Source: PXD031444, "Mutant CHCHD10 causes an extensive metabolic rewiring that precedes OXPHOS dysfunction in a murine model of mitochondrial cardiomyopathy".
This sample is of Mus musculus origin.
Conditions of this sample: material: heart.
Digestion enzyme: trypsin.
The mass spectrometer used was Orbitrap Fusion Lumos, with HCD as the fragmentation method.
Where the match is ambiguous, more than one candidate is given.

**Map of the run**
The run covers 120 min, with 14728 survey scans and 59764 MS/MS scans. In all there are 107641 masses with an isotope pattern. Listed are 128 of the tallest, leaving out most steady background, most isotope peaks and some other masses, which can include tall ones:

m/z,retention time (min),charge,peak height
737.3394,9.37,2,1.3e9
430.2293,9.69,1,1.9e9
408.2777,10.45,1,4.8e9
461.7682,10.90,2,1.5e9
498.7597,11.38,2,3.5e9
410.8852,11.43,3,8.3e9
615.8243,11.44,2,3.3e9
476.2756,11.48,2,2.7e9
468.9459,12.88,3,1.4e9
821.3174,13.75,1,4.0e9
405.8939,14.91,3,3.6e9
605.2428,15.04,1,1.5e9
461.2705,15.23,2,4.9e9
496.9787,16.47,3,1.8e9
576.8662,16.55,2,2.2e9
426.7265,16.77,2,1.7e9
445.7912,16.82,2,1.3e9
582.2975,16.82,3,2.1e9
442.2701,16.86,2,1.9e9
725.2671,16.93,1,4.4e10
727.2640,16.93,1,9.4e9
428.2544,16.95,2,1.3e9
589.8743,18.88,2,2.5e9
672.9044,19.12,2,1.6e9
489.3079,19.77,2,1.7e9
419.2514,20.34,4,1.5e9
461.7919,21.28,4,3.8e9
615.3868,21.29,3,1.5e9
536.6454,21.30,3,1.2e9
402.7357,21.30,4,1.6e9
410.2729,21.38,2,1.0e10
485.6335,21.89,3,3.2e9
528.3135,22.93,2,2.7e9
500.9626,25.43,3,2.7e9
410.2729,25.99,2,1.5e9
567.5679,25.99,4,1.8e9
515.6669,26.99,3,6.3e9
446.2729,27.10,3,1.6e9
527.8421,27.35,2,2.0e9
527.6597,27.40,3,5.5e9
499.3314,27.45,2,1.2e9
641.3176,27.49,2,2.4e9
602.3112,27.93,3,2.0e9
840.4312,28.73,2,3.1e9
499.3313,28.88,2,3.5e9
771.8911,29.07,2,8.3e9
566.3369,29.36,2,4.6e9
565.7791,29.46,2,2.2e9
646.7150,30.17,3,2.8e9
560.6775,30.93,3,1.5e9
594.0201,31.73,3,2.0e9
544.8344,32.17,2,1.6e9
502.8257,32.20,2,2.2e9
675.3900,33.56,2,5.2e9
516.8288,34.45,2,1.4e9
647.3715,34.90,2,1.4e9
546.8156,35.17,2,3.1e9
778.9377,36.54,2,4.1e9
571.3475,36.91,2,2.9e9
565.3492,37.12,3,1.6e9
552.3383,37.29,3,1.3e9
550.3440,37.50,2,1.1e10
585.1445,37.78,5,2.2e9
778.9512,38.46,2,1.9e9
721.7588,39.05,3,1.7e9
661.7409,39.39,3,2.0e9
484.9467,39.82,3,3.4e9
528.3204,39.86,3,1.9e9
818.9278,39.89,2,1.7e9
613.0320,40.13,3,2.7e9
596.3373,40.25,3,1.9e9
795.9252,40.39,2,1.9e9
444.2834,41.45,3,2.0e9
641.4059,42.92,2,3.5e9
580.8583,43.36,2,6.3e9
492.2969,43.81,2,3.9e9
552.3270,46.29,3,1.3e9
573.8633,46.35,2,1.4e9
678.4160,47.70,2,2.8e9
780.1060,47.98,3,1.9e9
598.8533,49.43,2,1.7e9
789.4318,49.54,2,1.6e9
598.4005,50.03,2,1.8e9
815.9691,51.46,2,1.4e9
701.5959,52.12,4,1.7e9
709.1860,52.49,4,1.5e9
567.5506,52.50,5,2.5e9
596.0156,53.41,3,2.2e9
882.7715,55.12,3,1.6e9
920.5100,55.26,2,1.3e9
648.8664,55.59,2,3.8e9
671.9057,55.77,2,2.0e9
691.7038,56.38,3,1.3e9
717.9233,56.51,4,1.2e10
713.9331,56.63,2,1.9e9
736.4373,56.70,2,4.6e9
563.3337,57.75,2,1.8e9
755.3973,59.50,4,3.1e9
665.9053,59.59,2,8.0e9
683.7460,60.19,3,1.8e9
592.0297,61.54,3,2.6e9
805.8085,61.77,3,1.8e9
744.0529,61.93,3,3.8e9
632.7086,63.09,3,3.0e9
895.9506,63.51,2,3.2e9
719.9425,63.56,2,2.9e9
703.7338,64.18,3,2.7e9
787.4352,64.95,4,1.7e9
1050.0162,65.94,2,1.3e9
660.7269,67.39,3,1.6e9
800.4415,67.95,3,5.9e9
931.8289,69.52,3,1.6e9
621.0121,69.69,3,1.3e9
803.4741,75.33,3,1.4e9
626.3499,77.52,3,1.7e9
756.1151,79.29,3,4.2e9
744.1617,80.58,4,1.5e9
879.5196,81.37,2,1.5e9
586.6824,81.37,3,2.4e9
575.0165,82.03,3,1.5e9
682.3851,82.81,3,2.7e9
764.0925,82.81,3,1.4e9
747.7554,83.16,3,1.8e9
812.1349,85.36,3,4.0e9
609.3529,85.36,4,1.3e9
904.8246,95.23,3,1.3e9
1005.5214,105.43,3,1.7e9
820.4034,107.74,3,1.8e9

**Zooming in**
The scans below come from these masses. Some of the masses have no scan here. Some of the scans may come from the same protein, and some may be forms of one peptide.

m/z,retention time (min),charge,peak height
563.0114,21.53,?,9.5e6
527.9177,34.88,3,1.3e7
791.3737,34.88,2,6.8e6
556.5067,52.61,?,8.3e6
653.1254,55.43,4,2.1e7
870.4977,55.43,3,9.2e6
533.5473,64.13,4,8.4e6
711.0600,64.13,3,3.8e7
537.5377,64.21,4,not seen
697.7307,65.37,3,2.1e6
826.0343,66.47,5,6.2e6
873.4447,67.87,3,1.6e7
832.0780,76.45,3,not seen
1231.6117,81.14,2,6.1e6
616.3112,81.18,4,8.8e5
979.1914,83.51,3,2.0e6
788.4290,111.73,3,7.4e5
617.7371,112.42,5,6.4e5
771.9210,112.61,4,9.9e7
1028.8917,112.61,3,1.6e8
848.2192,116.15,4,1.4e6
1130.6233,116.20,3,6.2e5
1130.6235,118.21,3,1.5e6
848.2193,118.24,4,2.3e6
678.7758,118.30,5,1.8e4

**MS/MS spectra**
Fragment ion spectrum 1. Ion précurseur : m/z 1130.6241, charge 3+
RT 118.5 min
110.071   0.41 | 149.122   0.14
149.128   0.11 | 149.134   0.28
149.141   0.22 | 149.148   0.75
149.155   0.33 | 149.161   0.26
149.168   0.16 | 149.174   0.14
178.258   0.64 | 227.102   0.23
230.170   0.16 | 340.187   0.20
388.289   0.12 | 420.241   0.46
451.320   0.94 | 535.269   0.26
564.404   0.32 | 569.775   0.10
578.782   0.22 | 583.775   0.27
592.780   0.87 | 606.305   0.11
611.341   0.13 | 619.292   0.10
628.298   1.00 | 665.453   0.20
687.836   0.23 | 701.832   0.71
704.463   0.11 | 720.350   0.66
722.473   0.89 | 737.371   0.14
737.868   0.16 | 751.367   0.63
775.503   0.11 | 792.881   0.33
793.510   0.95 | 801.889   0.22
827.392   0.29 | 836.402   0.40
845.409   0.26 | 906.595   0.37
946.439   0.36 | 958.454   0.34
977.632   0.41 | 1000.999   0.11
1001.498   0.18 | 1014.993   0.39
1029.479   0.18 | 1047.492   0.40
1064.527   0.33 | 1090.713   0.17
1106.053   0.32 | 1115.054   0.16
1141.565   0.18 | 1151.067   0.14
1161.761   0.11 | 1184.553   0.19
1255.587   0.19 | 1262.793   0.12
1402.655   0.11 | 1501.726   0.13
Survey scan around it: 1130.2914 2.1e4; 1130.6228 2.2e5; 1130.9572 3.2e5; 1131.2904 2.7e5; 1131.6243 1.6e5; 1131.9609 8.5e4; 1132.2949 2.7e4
Top hit: [+304.2071]-N[+0.9840]DANPETHAFVTSPEIVTALAIAGTLK[+304.2071], 0.99
Marked peaks:
628.30: b9^2
793.51: y5
451.32: y1
722.47: y4
592.78: b8^2
701.83: b10^2
720.35: b4
751.37: b11^2
420.24: b1
977.63: y7
110.07: imm. H
836.40: b13-H2O^2
1047.49: b7
1014.99: b16^2
906.60: y6
946.44: b6
958.45: b15^2
792.88: b12-H2O^2
1064.53: b17^2
1106.05: b18-H2O^2
564.40: y2
583.78: b8-H2O^2
535.27: b2
845.41: b13^2
227.10: int PE
801.89: b12^2
340.19: int PEI
665.45: y3
1255.59: b9
1184.55: b8
1029.48: b7-H2O
1141.57: b19-H2O^2
1090.71: y8
1115.05: b18^2
611.34: int PEIVTA
1501.73: b11
1262.79: y10
1402.66: b10
1161.76: y9
606.31: b3
704.46: y4-H2O
775.50: y5-H2O
619.29: b9-H2O^2

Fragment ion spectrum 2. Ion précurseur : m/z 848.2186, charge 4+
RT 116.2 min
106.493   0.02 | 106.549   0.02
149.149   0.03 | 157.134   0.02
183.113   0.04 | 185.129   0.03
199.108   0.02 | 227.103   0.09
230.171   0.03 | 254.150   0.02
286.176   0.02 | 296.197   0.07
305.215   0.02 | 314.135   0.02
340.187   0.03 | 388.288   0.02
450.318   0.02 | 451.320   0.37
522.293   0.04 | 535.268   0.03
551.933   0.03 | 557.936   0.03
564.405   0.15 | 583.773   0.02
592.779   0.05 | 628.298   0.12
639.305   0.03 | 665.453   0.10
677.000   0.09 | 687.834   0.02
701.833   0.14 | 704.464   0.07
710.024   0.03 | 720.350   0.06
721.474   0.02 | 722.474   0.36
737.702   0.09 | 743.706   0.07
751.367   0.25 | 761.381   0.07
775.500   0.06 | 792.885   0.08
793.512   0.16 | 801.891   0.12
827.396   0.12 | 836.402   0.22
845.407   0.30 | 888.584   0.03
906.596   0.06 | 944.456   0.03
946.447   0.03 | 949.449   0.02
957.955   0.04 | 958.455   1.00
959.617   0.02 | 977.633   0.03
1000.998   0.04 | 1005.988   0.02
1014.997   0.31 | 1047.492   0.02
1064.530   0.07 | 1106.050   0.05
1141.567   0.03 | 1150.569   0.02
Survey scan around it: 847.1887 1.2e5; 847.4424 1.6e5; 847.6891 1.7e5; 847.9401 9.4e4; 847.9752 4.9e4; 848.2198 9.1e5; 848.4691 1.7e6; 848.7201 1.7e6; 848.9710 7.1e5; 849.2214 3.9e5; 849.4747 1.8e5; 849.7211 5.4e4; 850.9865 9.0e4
Same neutral mass as scan 1, at another charge, but 2 min earlier. Recurring here: scan 1's b17^2, y1, y2, y3, y4, y5, y6 and y7.
Top hit: [+304.2071]-N[+0.9840]DANPETHAFVTSPEIVTALAIAGTLK[+304.2071], 0.90 / [+304.2071]-NDAN[+0.9840]PETHAFVTSPEIVTALAIAGTLK[+304.2071], 0.05
The peaks do not settle the modification site.
Marked peaks for the first candidate:
958.46: b15^2
451.32: y1
722.47: y4
1015.00: b16^2
845.41: b13^2
751.37: b11^2
836.40: b13-H2O^2
793.51: y5
564.41: y2
701.83: b10^2
801.89: b12^2
628.30: b9^2
665.45: y3
227.10: int PE
792.89: b12-H2O^2
704.46: y4-H2O
1064.53: b17^2
775.50: y5-H2O
906.60: y6
720.35: b4
1106.05: b18-H2O^2
592.78: b8^2
340.19: int PEI
535.27: b2
888.58: y6-H2O
977.63: y7
1141.57: b19-H2O^2
185.13: int AL
946.45: b6
314.14: int SPE
1150.57: b19^2
305.22: tag ion
1047.49: b7
286.18: int TAL
157.13: int AL-CO
583.77: b8-H2O^2
949.45: b15-H2O^2
959.62: y7-H2O
199.11: int PE-CO
1005.99: b16-H2O^2

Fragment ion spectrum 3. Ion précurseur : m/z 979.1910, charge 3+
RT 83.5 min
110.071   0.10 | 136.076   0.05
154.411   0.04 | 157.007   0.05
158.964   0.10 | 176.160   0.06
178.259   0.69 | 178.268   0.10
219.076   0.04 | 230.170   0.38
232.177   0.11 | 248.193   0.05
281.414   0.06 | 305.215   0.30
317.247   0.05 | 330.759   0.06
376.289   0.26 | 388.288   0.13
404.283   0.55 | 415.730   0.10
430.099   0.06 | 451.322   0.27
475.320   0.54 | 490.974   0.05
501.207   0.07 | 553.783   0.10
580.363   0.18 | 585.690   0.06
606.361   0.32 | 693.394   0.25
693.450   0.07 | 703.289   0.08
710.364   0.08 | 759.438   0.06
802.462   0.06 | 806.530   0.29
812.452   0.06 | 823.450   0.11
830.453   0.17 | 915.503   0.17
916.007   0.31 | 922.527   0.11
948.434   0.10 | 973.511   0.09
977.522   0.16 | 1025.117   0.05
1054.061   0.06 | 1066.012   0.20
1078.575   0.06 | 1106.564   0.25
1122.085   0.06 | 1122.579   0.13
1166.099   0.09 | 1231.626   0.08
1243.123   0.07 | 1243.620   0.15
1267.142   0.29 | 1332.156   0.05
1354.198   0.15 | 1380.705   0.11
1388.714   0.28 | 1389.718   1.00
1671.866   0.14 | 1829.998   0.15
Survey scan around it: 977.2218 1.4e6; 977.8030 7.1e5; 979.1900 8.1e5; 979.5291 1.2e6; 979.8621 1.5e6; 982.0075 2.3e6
Top hit: [+304.2071]-VAMSHFEPSEYIRYDLLEK[+304.2071], 0.99
Marked peaks:
404.28: b1
475.32: b2
606.36: b3
916.01: y12^2 13C
305.22: tag ion
806.53: y4
451.32: y1
376.29: a1
693.39: b4
1106.56: b7
580.36: y2
830.45: b5
915.50: y12^2
977.52: b6
1243.62: b18^2 13C
1830.00: y12
1122.58: y15^2 13C
415.73: b5^2
110.07: imm. H
553.78: b7^2
973.51: precursor-NH3^3
693.45: y3
501.21: int SHFE
1243.12: b18^2
802.46: a5
1122.09: y15^2
1078.58: a7
136.08: imm. Y

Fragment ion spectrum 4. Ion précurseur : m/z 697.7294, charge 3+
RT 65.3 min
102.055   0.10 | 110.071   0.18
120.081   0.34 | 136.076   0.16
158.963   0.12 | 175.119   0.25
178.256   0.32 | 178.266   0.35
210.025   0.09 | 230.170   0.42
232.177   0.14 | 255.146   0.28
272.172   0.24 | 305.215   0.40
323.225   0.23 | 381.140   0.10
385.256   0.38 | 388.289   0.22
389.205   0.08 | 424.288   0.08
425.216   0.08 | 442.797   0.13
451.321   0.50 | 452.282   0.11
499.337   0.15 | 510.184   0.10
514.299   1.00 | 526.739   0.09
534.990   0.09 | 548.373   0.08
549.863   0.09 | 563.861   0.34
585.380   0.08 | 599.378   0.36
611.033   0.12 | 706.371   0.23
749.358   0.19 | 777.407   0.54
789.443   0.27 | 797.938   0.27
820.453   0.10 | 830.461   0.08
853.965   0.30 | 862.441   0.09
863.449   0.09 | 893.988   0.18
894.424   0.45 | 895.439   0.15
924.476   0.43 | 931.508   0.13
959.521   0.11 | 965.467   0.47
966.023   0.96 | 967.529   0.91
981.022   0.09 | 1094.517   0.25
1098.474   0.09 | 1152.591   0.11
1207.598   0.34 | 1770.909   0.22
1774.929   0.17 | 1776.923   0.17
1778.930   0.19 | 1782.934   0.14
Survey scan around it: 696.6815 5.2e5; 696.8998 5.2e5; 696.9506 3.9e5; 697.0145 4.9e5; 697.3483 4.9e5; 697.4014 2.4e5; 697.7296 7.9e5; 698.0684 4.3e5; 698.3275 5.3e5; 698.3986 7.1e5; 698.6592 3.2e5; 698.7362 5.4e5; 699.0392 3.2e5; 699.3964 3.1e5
Top hit: [+304.2071]-FK[+304.2071]LEAPDAD[-18.0106]ELPR, 0.45 / [+304.2071]-FK[+304.2071]LEAPD[-18.0106]ADELPR, 0.40
The peaks do not settle the modification site.
Marked peaks for the first candidate:
514.30: y4
965.47: y9
894.42: y8
305.22: tag ion
385.26: y3
599.38: b5^2
120.08: imm. F
1207.60: y11
563.86: b4^2
853.97: b10^2
255.15: y2-NH3
789.44: b9^2
1094.52: y10
175.12: y1
272.17: y2
499.34: b3^2
442.80: b2^2
452.28: b1
381.14: int PDAD[-18.0106]
820.45: y12^2
102.06: imm. E
510.18: int PDAD[-18.0106]E
424.29: a1

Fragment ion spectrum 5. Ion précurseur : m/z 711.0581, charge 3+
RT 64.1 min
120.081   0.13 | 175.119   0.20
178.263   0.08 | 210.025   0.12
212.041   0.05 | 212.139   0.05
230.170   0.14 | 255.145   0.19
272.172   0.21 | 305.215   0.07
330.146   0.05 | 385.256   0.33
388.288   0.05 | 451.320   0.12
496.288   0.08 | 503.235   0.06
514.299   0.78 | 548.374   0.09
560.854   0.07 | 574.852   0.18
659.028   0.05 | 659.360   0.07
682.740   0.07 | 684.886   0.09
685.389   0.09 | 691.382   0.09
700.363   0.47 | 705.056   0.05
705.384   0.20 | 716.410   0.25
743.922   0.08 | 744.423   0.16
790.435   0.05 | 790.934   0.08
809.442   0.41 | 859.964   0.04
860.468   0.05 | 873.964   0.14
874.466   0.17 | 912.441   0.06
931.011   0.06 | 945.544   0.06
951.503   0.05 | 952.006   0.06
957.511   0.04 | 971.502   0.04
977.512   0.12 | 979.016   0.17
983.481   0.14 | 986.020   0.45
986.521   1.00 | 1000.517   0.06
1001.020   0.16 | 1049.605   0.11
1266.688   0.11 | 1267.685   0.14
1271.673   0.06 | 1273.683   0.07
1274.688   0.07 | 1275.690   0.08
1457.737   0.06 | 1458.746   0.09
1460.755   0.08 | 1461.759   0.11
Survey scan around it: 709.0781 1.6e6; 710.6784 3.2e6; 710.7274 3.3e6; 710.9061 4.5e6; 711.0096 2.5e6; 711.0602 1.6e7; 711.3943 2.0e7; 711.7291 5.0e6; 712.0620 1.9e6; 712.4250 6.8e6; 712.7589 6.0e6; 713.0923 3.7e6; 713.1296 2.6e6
Top hit: [+304.2071]-FK[+304.2071]LEAPDADELPR plus a sodium ion in place of a proton (+21.982 Da), site not determined, 0.90
Marked peaks:
514.30: y4
700.36: y6
809.44: b9^2
385.26: y3
716.41: b7^2
272.17: y2
705.38: precursor-NH3^3
175.12: y1
255.15: y2-NH3
574.85: b4^2
874.47: b10^2 13C
873.96: b10^2
983.48: y9
120.08: imm. F
496.29: y4-H2O
305.22: tag ion
912.44: y8
705.06: precursor-H2O^3

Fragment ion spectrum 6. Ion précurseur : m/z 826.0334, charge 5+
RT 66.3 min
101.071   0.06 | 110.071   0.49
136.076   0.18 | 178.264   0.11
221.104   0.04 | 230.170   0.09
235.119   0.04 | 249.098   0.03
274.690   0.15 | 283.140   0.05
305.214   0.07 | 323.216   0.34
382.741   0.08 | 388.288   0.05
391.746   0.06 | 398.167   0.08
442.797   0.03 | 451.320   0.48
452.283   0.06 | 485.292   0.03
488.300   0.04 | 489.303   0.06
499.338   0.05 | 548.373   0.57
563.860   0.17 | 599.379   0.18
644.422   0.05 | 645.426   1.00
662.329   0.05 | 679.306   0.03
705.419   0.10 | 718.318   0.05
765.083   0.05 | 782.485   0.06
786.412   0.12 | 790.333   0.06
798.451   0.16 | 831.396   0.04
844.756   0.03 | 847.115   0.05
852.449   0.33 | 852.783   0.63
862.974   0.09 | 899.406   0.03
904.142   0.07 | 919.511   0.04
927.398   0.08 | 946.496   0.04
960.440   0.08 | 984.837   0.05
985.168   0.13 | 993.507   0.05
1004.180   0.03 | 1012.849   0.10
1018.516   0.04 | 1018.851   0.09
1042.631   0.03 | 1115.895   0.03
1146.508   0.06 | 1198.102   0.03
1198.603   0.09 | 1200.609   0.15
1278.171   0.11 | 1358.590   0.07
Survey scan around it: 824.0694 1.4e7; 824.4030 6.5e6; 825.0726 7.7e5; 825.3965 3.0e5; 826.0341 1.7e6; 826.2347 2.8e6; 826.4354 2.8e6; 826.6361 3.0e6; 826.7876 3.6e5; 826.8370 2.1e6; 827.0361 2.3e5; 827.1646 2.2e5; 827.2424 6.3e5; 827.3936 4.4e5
Top hit: [+304.2071]-FK[+304.2071]LEAPDADELPRSDFDPGQDTYQHPPK[+304.2071], 0.99
Marked peaks:
645.43: y3
852.78: b17^3 13C
548.37: y2
110.07: imm. H
451.32: y1
323.22: y3^2
852.45: b17^3
599.38: b5^2
136.08: imm. Y
563.86: b4^2
798.45: b9^2
274.69: y2^2
985.17: b21^3 13C
786.41: y11^2
1278.17: b17^2
705.42: b7^2
1018.85: b22^3 13C
862.97: b10^2
398.17: int DPGQ
305.21: tag ion
782.49: y4
391.75: y4^2
101.07: imm. Q
452.28: b1
984.84: b21^3
765.08: b15^3
283.14: int PGQ
718.32: int PRSDFD
499.34: b3^2
235.12: int HP
919.51: b11^2
946.50: b20^3
1018.52: b22^3
442.80: b2^2

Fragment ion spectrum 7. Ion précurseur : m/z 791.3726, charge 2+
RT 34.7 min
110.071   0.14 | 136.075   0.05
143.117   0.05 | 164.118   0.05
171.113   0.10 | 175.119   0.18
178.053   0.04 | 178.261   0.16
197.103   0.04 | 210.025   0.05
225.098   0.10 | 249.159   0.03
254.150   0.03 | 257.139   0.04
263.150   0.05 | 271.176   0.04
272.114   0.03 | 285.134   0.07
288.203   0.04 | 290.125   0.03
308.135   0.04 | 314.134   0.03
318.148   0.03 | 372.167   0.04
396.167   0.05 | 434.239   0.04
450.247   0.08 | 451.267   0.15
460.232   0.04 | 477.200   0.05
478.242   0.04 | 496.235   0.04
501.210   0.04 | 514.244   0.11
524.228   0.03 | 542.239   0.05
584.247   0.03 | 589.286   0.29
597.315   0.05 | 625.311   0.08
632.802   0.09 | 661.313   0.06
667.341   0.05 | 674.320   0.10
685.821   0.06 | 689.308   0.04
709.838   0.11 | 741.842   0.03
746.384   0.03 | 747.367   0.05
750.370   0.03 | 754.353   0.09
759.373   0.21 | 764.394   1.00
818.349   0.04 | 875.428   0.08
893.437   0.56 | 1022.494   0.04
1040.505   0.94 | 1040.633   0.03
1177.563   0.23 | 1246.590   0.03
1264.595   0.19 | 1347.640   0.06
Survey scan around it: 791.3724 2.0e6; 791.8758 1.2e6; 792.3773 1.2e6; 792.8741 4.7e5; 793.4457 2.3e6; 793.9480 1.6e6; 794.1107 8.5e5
Top hit: VAM[+15.9949]SHFEPSEYIR, 0.99
Marked peaks:
764.39: y6
1040.51: y8
893.44: y7
589.29: y9^2
1177.56: y9
759.37: precursor-CH4SO^2
1264.60: y10
175.12: y1
451.27: y3
110.07: imm. H
709.84: y12-CH4SO^2
514.24: a5
225.10: int SH
171.11: b2
632.80: y10^2
754.35: b7-CH4SO
625.31: b6-CH4SO
875.43: y7-H2O
285.13: int HF
661.31: a6
1347.64: y11-CH4SO
542.24: b5
667.34: y5
477.20: int PSEY
747.37: y6-NH3
143.12: a2
136.08: imm. Y
257.14: int HF-CO
197.10: int SH-CO
818.35: b7
1022.49: y8-H2O
478.24: b5-CH4SO
288.20: y2
501.21: int SHFE
434.24: y3-NH3
689.31: b6
372.17: int SHF
271.18: y2-NH3
318.15: b3
741.84: y12^2
1246.59: y10-H2O
254.15: b3-CH4SO
524.23: b5-H2O
746.38: y6-H2O
314.13: int EPS

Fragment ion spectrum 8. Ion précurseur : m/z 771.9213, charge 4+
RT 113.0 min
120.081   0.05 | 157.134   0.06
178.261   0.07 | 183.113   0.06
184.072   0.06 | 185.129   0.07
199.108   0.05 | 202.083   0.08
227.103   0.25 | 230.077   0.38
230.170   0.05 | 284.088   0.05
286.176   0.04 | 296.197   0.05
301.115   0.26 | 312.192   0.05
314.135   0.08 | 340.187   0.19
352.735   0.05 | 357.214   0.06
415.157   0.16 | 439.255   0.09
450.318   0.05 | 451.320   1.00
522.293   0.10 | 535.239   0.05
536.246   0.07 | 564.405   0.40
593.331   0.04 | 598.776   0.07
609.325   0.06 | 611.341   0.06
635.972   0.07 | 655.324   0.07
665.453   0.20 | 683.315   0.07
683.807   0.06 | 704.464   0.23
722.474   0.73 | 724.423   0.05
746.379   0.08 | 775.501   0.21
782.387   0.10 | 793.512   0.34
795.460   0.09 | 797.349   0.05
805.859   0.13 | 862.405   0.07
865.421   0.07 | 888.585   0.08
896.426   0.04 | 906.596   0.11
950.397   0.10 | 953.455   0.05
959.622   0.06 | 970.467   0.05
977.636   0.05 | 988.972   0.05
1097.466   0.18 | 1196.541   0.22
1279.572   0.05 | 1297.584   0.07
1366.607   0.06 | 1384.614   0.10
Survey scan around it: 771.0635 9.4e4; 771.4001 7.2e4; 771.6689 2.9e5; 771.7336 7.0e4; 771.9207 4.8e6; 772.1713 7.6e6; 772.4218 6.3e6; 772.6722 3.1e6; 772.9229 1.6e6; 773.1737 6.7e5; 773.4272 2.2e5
Relative to scan 2, this peptide measures about 305.19 Da lighter. The peaks in common include scan 2's y1, y2, y3, y4, y5, y6 and y7. Shifted by that mass, divided by the ion's charge: that scan's b2 to 230.08, b4 to 415.16, b11^2 to 598.78, b15^2 to 805.86, b16^2 to 862.41.
Top hit: NDANPETHAFVTSPEIVTALAIAGTLK[+304.2071], 0.99
Marked peaks:
451.32: y1
722.47: y4
564.41: y2
230.08: b2
793.51: y5
301.12: b3
227.10: int PE
704.46: y4-H2O
1196.54: b11
775.50: y5-H2O
665.45: y3
340.19: int PEI
1097.47: b10
415.16: b4
805.86: b15^2
906.60: y6
950.40: b9
1384.61: b13
439.26: int PEIV
202.08: a2
888.59: y6-H2O
314.14: int SPE
862.41: b16^2
185.13: int AL
1297.58: b12
683.32: int PETHAF
598.78: b11^2
536.25: int PETHA
1366.61: b13-H2O
357.21: int TALA
959.62: y7-H2O
611.34: int PEIVTA
157.13: int AL-CO
683.81: b13-H2O^2
953.46: b18-H2O^2
120.08: imm. F
284.09: b3-NH3
797.35: b15-NH3^2
1279.57: b12-H2O
977.64: y7
988.97: b19-H2O^2
352.74: y4-H2O^2
199.11: int PE-CO
286.18: int TAL

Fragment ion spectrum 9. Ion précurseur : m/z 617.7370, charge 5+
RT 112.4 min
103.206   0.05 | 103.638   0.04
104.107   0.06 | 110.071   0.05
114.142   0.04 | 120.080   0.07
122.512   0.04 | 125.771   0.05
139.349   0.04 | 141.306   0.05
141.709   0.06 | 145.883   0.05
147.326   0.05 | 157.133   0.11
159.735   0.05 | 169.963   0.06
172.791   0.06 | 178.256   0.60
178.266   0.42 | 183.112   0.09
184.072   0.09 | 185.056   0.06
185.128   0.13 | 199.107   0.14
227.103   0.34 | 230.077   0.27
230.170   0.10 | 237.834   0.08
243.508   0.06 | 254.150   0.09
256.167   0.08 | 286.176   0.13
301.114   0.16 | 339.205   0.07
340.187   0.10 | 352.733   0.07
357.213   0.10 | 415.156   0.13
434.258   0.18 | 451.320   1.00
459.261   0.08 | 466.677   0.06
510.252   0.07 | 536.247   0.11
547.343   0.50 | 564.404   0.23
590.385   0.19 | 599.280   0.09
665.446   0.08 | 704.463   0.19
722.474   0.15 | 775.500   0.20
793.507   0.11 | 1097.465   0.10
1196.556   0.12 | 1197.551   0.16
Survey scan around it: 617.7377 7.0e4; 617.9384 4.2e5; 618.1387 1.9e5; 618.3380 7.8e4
The same neutral mass as scan 8, in a different charge state. Recurring here: that scan's b3, b4, b10, y1, y2, y3, y4 and y5.
Top hit: NDANPETHAFVTSPEIVTALAIAGTLK[+304.2071], 0.90
Marked peaks:
451.32: y1
230.08: b2
564.40: y2
775.50: y5-H2O
704.46: y4-H2O
301.11: b3
722.47: y4
415.16: b4
286.18: int TAL
793.51: y5
536.25: int PETHA
340.19: int PEI
1097.47: b10
357.21: int TALA
256.17: int ALA
665.45: y3
120.08: imm. F
352.73: y4-H2O^2
110.07: imm. H

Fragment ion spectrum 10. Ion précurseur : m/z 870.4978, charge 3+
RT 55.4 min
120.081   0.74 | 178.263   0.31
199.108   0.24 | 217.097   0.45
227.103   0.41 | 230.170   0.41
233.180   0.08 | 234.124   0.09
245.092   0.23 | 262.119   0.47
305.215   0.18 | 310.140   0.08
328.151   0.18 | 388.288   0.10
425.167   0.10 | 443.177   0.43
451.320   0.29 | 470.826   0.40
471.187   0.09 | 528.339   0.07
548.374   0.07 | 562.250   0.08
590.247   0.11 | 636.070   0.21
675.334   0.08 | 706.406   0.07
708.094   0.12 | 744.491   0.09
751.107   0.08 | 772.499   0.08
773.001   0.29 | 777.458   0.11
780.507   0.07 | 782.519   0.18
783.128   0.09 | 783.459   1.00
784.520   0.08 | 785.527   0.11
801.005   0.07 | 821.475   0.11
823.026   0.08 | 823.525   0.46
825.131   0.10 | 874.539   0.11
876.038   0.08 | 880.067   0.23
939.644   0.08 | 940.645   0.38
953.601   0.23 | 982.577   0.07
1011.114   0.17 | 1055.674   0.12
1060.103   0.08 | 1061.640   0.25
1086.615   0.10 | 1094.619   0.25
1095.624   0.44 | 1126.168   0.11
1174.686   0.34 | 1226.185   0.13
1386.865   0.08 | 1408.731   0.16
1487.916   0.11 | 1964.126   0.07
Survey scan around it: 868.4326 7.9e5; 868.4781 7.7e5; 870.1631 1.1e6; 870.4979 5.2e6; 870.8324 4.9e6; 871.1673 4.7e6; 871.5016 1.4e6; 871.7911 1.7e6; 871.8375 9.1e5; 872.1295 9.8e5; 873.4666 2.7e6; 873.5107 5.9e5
Top hit: FNPETDFLTGK[+304.2071]DGK[+304.2071]K[+304.2071], 0.99
Marked peaks:
783.46: y13^3
120.08: imm. F
262.12: b2
823.53: y7^2
443.18: int PETD
470.83: y3^2
940.65: y3
1174.69: y13^2
773.00: y6^2
451.32: y1
1061.64: y11^2
245.09: b2-NH3
953.60: y9^2
880.07: y8^2
328.15: int PET
305.22: tag ion
1011.11: y10^2
1055.67: y4
821.48: y14^3
1126.17: y12^2
590.25: int PETDF
234.12: a2
471.19: b4-NH3
744.49: y5^2
310.14: int PET-H2O
751.11: y12^3
706.41: int TGK[+304.2071]D
528.34: y4^2

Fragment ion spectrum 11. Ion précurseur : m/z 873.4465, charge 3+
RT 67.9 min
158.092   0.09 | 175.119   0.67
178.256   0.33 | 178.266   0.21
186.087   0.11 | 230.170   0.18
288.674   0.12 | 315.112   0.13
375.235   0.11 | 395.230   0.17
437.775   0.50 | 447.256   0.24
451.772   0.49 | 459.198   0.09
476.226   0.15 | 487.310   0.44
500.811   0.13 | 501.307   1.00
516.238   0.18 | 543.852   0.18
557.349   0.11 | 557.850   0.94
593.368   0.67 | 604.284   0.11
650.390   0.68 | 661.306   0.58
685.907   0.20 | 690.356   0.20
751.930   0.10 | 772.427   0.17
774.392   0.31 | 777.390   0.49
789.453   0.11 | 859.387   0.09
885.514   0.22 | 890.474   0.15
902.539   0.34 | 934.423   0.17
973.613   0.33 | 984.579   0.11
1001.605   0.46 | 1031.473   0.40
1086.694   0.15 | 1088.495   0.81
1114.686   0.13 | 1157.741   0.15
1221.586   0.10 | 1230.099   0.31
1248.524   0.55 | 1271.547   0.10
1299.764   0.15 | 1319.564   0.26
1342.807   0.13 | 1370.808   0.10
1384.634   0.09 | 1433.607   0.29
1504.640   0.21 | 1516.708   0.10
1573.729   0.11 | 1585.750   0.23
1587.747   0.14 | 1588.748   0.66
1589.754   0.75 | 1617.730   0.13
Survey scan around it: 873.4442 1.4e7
Top hit: [+304.2071]-RDVGGIVLANAC[+57.0215]GPC[+57.0215]IGQWDR, 0.99
Marked peaks:
501.31: b7^2
557.85: b8^2
1088.50: y9
650.39: b10^2
593.37: b9^2
175.12: y1
661.31: y5
1248.52: y10
451.77: b6^2
1001.61: b7
1031.47: y8
902.54: b6
973.61: a7
774.39: y6
1433.61: y12
1319.56: y11
885.51: b6-NH3
1504.64: y13
685.91: b11^2
516.24: y8^2
395.23: b5^2
772.43: b5-NH3
934.42: y7
476.23: y3
1299.76: b10
1086.69: a8
315.11: int C[+57.0215]GP
1342.81: a11
1617.73: y14
1114.69: b8
288.67: b2^2
789.45: b5
186.09: int AN
604.28: y4
984.58: b7-NH3
1370.81: b11
158.09: y1-NH3
459.20: y3-NH3

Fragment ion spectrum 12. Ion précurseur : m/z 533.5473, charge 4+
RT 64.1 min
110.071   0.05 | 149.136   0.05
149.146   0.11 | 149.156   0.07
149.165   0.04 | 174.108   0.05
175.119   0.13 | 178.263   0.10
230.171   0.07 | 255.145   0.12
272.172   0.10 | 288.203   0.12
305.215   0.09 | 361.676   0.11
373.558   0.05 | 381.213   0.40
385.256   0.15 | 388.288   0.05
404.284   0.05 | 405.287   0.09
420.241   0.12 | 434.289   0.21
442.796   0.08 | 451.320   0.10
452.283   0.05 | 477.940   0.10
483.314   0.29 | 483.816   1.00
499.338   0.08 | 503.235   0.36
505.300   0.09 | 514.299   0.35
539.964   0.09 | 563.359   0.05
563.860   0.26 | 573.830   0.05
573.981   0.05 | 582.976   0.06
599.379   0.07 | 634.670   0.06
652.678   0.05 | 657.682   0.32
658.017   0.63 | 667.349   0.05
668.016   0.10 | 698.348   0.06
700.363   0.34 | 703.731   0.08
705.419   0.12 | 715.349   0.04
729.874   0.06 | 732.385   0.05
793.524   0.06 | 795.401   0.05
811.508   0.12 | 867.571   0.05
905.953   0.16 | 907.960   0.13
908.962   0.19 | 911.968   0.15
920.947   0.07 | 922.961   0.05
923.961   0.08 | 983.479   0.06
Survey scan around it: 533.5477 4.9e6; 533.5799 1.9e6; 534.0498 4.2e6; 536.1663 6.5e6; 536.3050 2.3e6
The same neutral mass as scan 5, at another charge and at about the same time. A modification may sit on another residue here, which would move the fragments between the two sites. Shared peaks include that scan's y1, y2, y3, y4 and y6.
Top hit: [+304.2071]-FK[+304.2071]LEAPDADELPR with a sodium ion in place of a proton (+21.982 Da); the site is not settled, 0.90
Marked peaks:
503.24: y9^2
514.30: y4
700.36: y6
563.86: b4^2
385.26: y3
175.12: y1
255.15: y2-NH3
272.17: y2
305.22: tag ion
499.34: b3^2
442.80: b2^2
599.38: b5^2
452.28: b1

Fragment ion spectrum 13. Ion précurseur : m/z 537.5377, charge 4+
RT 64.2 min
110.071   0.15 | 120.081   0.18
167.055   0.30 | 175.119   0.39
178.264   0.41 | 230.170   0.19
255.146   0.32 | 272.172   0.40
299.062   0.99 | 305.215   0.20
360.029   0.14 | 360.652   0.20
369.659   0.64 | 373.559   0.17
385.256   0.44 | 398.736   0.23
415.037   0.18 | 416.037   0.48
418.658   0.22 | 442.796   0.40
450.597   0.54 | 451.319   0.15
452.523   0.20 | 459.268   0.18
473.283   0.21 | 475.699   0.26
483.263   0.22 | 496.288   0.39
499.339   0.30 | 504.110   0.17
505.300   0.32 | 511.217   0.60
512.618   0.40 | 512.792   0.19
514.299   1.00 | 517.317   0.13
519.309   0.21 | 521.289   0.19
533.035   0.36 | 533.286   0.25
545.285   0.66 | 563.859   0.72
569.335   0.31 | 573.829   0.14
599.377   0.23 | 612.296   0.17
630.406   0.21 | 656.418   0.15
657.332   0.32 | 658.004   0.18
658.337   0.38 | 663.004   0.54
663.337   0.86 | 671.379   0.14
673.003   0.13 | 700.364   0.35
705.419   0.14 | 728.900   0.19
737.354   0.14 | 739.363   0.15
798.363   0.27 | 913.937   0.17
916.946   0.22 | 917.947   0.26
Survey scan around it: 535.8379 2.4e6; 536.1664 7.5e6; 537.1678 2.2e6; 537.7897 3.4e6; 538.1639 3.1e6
Relative to scan 12, this peptide measures about 15.96 Da heavier. The peaks in common include scan 12's b2^2, b3^2, b4^2, b5^2, y1, y2, y3 and y4. Moved by the same mass, divided by the ion's charge: that scan's y9^2 to 511.22.
Top hit: [+304.2071]-FK[+304.2071]LEAPDADELPR + a calcium ion in place of two protons (+37.947 Da) (site open), 0.90
Marked peaks:
514.30: y4
563.86: b4^2
369.66: y6^2
511.22: y9^2
385.26: y3
272.17: y2
442.80: b2^2
175.12: y1
496.29: y4-H2O
533.04: precursor-H2O^4
255.15: y2-NH3
499.34: b3^2
475.70: y8^2
533.29: precursor-NH3^4
599.38: b5^2
418.66: y7-NH3^2
305.22: tag ion
360.65: y6-H2O^2
120.08: imm. F
705.42: b7^2

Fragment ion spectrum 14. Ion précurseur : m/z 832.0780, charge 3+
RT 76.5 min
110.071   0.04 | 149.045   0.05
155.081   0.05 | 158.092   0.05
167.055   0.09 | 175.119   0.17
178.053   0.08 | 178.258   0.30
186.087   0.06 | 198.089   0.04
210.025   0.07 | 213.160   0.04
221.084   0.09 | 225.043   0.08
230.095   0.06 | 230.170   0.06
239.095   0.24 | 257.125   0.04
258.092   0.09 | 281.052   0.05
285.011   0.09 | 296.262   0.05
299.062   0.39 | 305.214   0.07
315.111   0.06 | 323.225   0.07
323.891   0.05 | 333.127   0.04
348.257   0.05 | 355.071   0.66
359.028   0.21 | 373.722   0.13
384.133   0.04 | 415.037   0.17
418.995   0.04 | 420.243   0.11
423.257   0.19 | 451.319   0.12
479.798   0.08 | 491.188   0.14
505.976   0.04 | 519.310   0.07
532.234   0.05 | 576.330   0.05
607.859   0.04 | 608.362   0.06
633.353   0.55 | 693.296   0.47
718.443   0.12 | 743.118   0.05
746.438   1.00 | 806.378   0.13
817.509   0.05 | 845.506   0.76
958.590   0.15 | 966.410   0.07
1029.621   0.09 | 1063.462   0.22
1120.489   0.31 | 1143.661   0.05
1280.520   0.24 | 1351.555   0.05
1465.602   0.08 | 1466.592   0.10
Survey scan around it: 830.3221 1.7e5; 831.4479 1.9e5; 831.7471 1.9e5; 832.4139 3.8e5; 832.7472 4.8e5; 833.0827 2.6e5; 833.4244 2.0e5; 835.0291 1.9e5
Top hit: [+304.2071]-DVGGIVLANAC[+57.0215]GPC[+57.0215]IGQW[+31.9898]DR, 0.90
Marked peaks:
746.44: b5
845.51: b6
633.35: b4
693.30: y5
1120.49: y9
1280.52: y10
1063.46: y8
175.12: y1
958.59: b7
491.19: y3-NH3
806.38: y6
718.44: a5
420.24: b1
1029.62: b8
258.09: int PC[+57.0215]
1465.60: y12
519.31: b2
305.21: tag ion
966.41: y7
315.11: int C[+57.0215]GP
230.10: int PC[+57.0215]-CO
186.09: int AN
576.33: b3
532.23: y8^2
155.08: int GP
1351.56: y11
1143.66: b9
158.09: y1-NH3
817.51: a6
257.13: int ANA
213.16: int IV

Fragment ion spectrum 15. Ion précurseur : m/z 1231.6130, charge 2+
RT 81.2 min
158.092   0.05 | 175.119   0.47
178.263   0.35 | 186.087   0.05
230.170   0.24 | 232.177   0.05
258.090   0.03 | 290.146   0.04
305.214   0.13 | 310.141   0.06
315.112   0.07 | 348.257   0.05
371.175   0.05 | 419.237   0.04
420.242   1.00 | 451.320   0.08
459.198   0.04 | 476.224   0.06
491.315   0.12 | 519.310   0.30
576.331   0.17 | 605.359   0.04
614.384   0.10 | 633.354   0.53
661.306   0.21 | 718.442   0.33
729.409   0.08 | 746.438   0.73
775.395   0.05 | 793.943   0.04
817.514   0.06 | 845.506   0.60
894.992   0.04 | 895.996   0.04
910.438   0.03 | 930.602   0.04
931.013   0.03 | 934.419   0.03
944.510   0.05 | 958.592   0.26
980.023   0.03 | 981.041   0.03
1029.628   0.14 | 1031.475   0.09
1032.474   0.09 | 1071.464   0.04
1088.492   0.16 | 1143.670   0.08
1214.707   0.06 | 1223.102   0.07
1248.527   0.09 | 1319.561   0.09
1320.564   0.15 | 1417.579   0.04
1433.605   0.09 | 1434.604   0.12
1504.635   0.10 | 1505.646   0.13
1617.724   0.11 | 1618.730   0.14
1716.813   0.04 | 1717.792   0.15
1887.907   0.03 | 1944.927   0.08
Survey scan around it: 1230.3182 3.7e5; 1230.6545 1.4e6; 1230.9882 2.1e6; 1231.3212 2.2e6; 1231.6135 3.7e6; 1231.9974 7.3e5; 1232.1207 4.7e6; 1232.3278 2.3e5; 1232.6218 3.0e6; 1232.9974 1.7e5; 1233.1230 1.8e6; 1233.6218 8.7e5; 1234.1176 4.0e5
Relative to scan 14, the neutral mass is about 32.00 Da lighter. The peaks in common include scan 14's b3, b4, b5, b6, b7, b8, b9 and y1. Moved by the same mass: scan 14's y5 to 661.31, y7 to 934.42, y8 to 1031.48, y9 to 1088.49, y10 to 1248.53.
Top hit: [+304.2071]-DVGGIVLANAC[+57.0215]GPC[+57.0215]IGQWDR, 0.99
Marked peaks:
420.24: b1
746.44: b5
845.51: b6
633.35: b4
175.12: y1
718.44: a5
519.31: b2
958.59: b7
661.31: y5
576.33: b3
1088.49: y9
1618.73: y14 13C
1029.63: b8
305.21: tag ion
1505.65: y13 13C
491.32: a2
1434.60: y12 13C
1617.72: y14
1504.64: y13
1248.53: y10
1032.47: y8 13C
1319.56: y11
1031.48: y8
1433.61: y12
1143.67: b9
1223.10: precursor-NH3^2
315.11: int C[+57.0215]GP
1214.71: b10
476.22: y3
817.51: a6
186.09: int AN
158.09: y1-NH3
371.18: int PC[+57.0215]I
1071.46: y9-NH3
459.20: y3-NH3
605.36: a4
290.15: y2
258.09: int PC[+57.0215]
934.42: y7

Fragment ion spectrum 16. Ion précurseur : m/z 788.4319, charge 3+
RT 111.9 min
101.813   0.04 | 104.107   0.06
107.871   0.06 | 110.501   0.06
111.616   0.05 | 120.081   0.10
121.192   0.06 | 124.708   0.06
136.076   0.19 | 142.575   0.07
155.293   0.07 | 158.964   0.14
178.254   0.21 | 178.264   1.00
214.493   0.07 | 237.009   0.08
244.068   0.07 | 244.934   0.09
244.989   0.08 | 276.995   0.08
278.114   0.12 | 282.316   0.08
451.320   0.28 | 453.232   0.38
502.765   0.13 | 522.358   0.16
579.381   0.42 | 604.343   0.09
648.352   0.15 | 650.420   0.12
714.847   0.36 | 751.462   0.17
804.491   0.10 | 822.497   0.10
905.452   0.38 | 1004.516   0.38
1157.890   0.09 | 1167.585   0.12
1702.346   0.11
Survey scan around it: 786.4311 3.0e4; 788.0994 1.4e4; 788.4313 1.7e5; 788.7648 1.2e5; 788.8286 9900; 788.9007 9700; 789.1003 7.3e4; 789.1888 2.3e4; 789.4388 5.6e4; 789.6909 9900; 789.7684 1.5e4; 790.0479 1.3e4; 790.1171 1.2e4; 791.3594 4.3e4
Top hit: [+304.2071]-DIN[+0.9840]QEVYNFLATAGAK[+304.2071], 0.95
Marked peaks:
579.38: y3
1004.52: b6
905.45: b5
451.32: y1
136.08: imm. Y
751.46: y5
522.36: y2
648.35: b3
1167.59: b7
278.11: int YN
650.42: y4
120.08: imm. F
804.49: y6-H2O
822.50: y6

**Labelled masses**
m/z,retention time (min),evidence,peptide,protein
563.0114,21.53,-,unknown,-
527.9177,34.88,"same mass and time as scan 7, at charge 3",VAM[+15.9949]SHFEPSEYIR,Aco2
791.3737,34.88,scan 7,VAM[+15.9949]SHFEPSEYIR,Aco2
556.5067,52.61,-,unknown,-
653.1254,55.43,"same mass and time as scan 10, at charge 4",FNPETDFLTGK[+304.2071]DGK[+304.2071]K[+304.2071],Aco2
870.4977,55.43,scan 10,FNPETDFLTGK[+304.2071]DGK[+304.2071]K[+304.2071],Aco2
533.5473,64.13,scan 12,[+304.2071]-FK[+304.2071]LEAPDADELPR + a sodium ion in place of a proton (+21.982 Da) (site open),Aco2
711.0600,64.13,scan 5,[+304.2071]-FK[+304.2071]LEAPDADELPR with a sodium ion in place of a proton (+21.982 Da) (unlocalised),Aco2
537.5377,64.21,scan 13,[+304.2071]-FK[+304.2071]LEAPDADELPR + a calcium ion in place of two protons (+37.947 Da) (site open),Aco2
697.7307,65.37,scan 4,[+304.2071]-FK[+304.2071]LEAPDAD[-18.0106]ELPR (site uncertain),Aco2
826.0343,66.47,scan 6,[+304.2071]-FK[+304.2071]LEAPDADELPRSDFDPGQDTYQHPPK[+304.2071],Aco2
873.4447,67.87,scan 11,[+304.2071]-RDVGGIVLANAC[+57.0215]GPC[+57.0215]IGQWDR,Aco2
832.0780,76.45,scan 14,[+304.2071]-DVGGIVLANAC[+57.0215]GPC[+57.0215]IGQW[+31.9898]DR,Aco2
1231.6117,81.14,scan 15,[+304.2071]-DVGGIVLANAC[+57.0215]GPC[+57.0215]IGQWDR,Aco2
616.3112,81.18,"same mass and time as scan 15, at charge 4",[+304.2071]-DVGGIVLANAC[+57.0215]GPC[+57.0215]IGQWDR,Aco2
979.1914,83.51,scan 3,[+304.2071]-VAMSHFEPSEYIRYDLLEK[+304.2071],Aco2
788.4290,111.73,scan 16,[+304.2071]-DIN[+0.9840]QEVYNFLATAGAK[+304.2071],Aco2
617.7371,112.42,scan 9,NDANPETHAFVTSPEIVTALAIAGTLK[+304.2071],Aco2
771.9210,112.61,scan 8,NDANPETHAFVTSPEIVTALAIAGTLK[+304.2071],Aco2
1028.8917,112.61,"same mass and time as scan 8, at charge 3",NDANPETHAFVTSPEIVTALAIAGTLK[+304.2071],Aco2
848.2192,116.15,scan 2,[+304.2071]-N[+0.9840]DANPETHAFVTSPEIVTALAIAGTLK[+304.2071] (site uncertain),Aco2
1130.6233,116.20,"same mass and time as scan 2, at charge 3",[+304.2071]-N[+0.9840]DANPETHAFVTSPEIVTALAIAGTLK[+304.2071] (site uncertain),Aco2
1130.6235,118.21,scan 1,[+304.2071]-N[+0.9840]DANPETHAFVTSPEIVTALAIAGTLK[+304.2071],Aco2
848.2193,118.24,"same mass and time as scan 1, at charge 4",[+304.2071]-N[+0.9840]DANPETHAFVTSPEIVTALAIAGTLK[+304.2071],Aco2
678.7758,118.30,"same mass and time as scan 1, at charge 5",[+304.2071]-N[+0.9840]DANPETHAFVTSPEIVTALAIAGTLK[+304.2071],Aco2

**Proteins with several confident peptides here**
- Scans 1, 2, 3, 4, 5, 6, 7, 8, 9, 10, 11, 12, 13, 14, 15 and 16: 9 peptides of Aconitate hydratase, mitochondrial (Aco2, Q99KI0). These scans cover residues 32-50, 145-160, 437-457 and 480-549 of its 780 residues.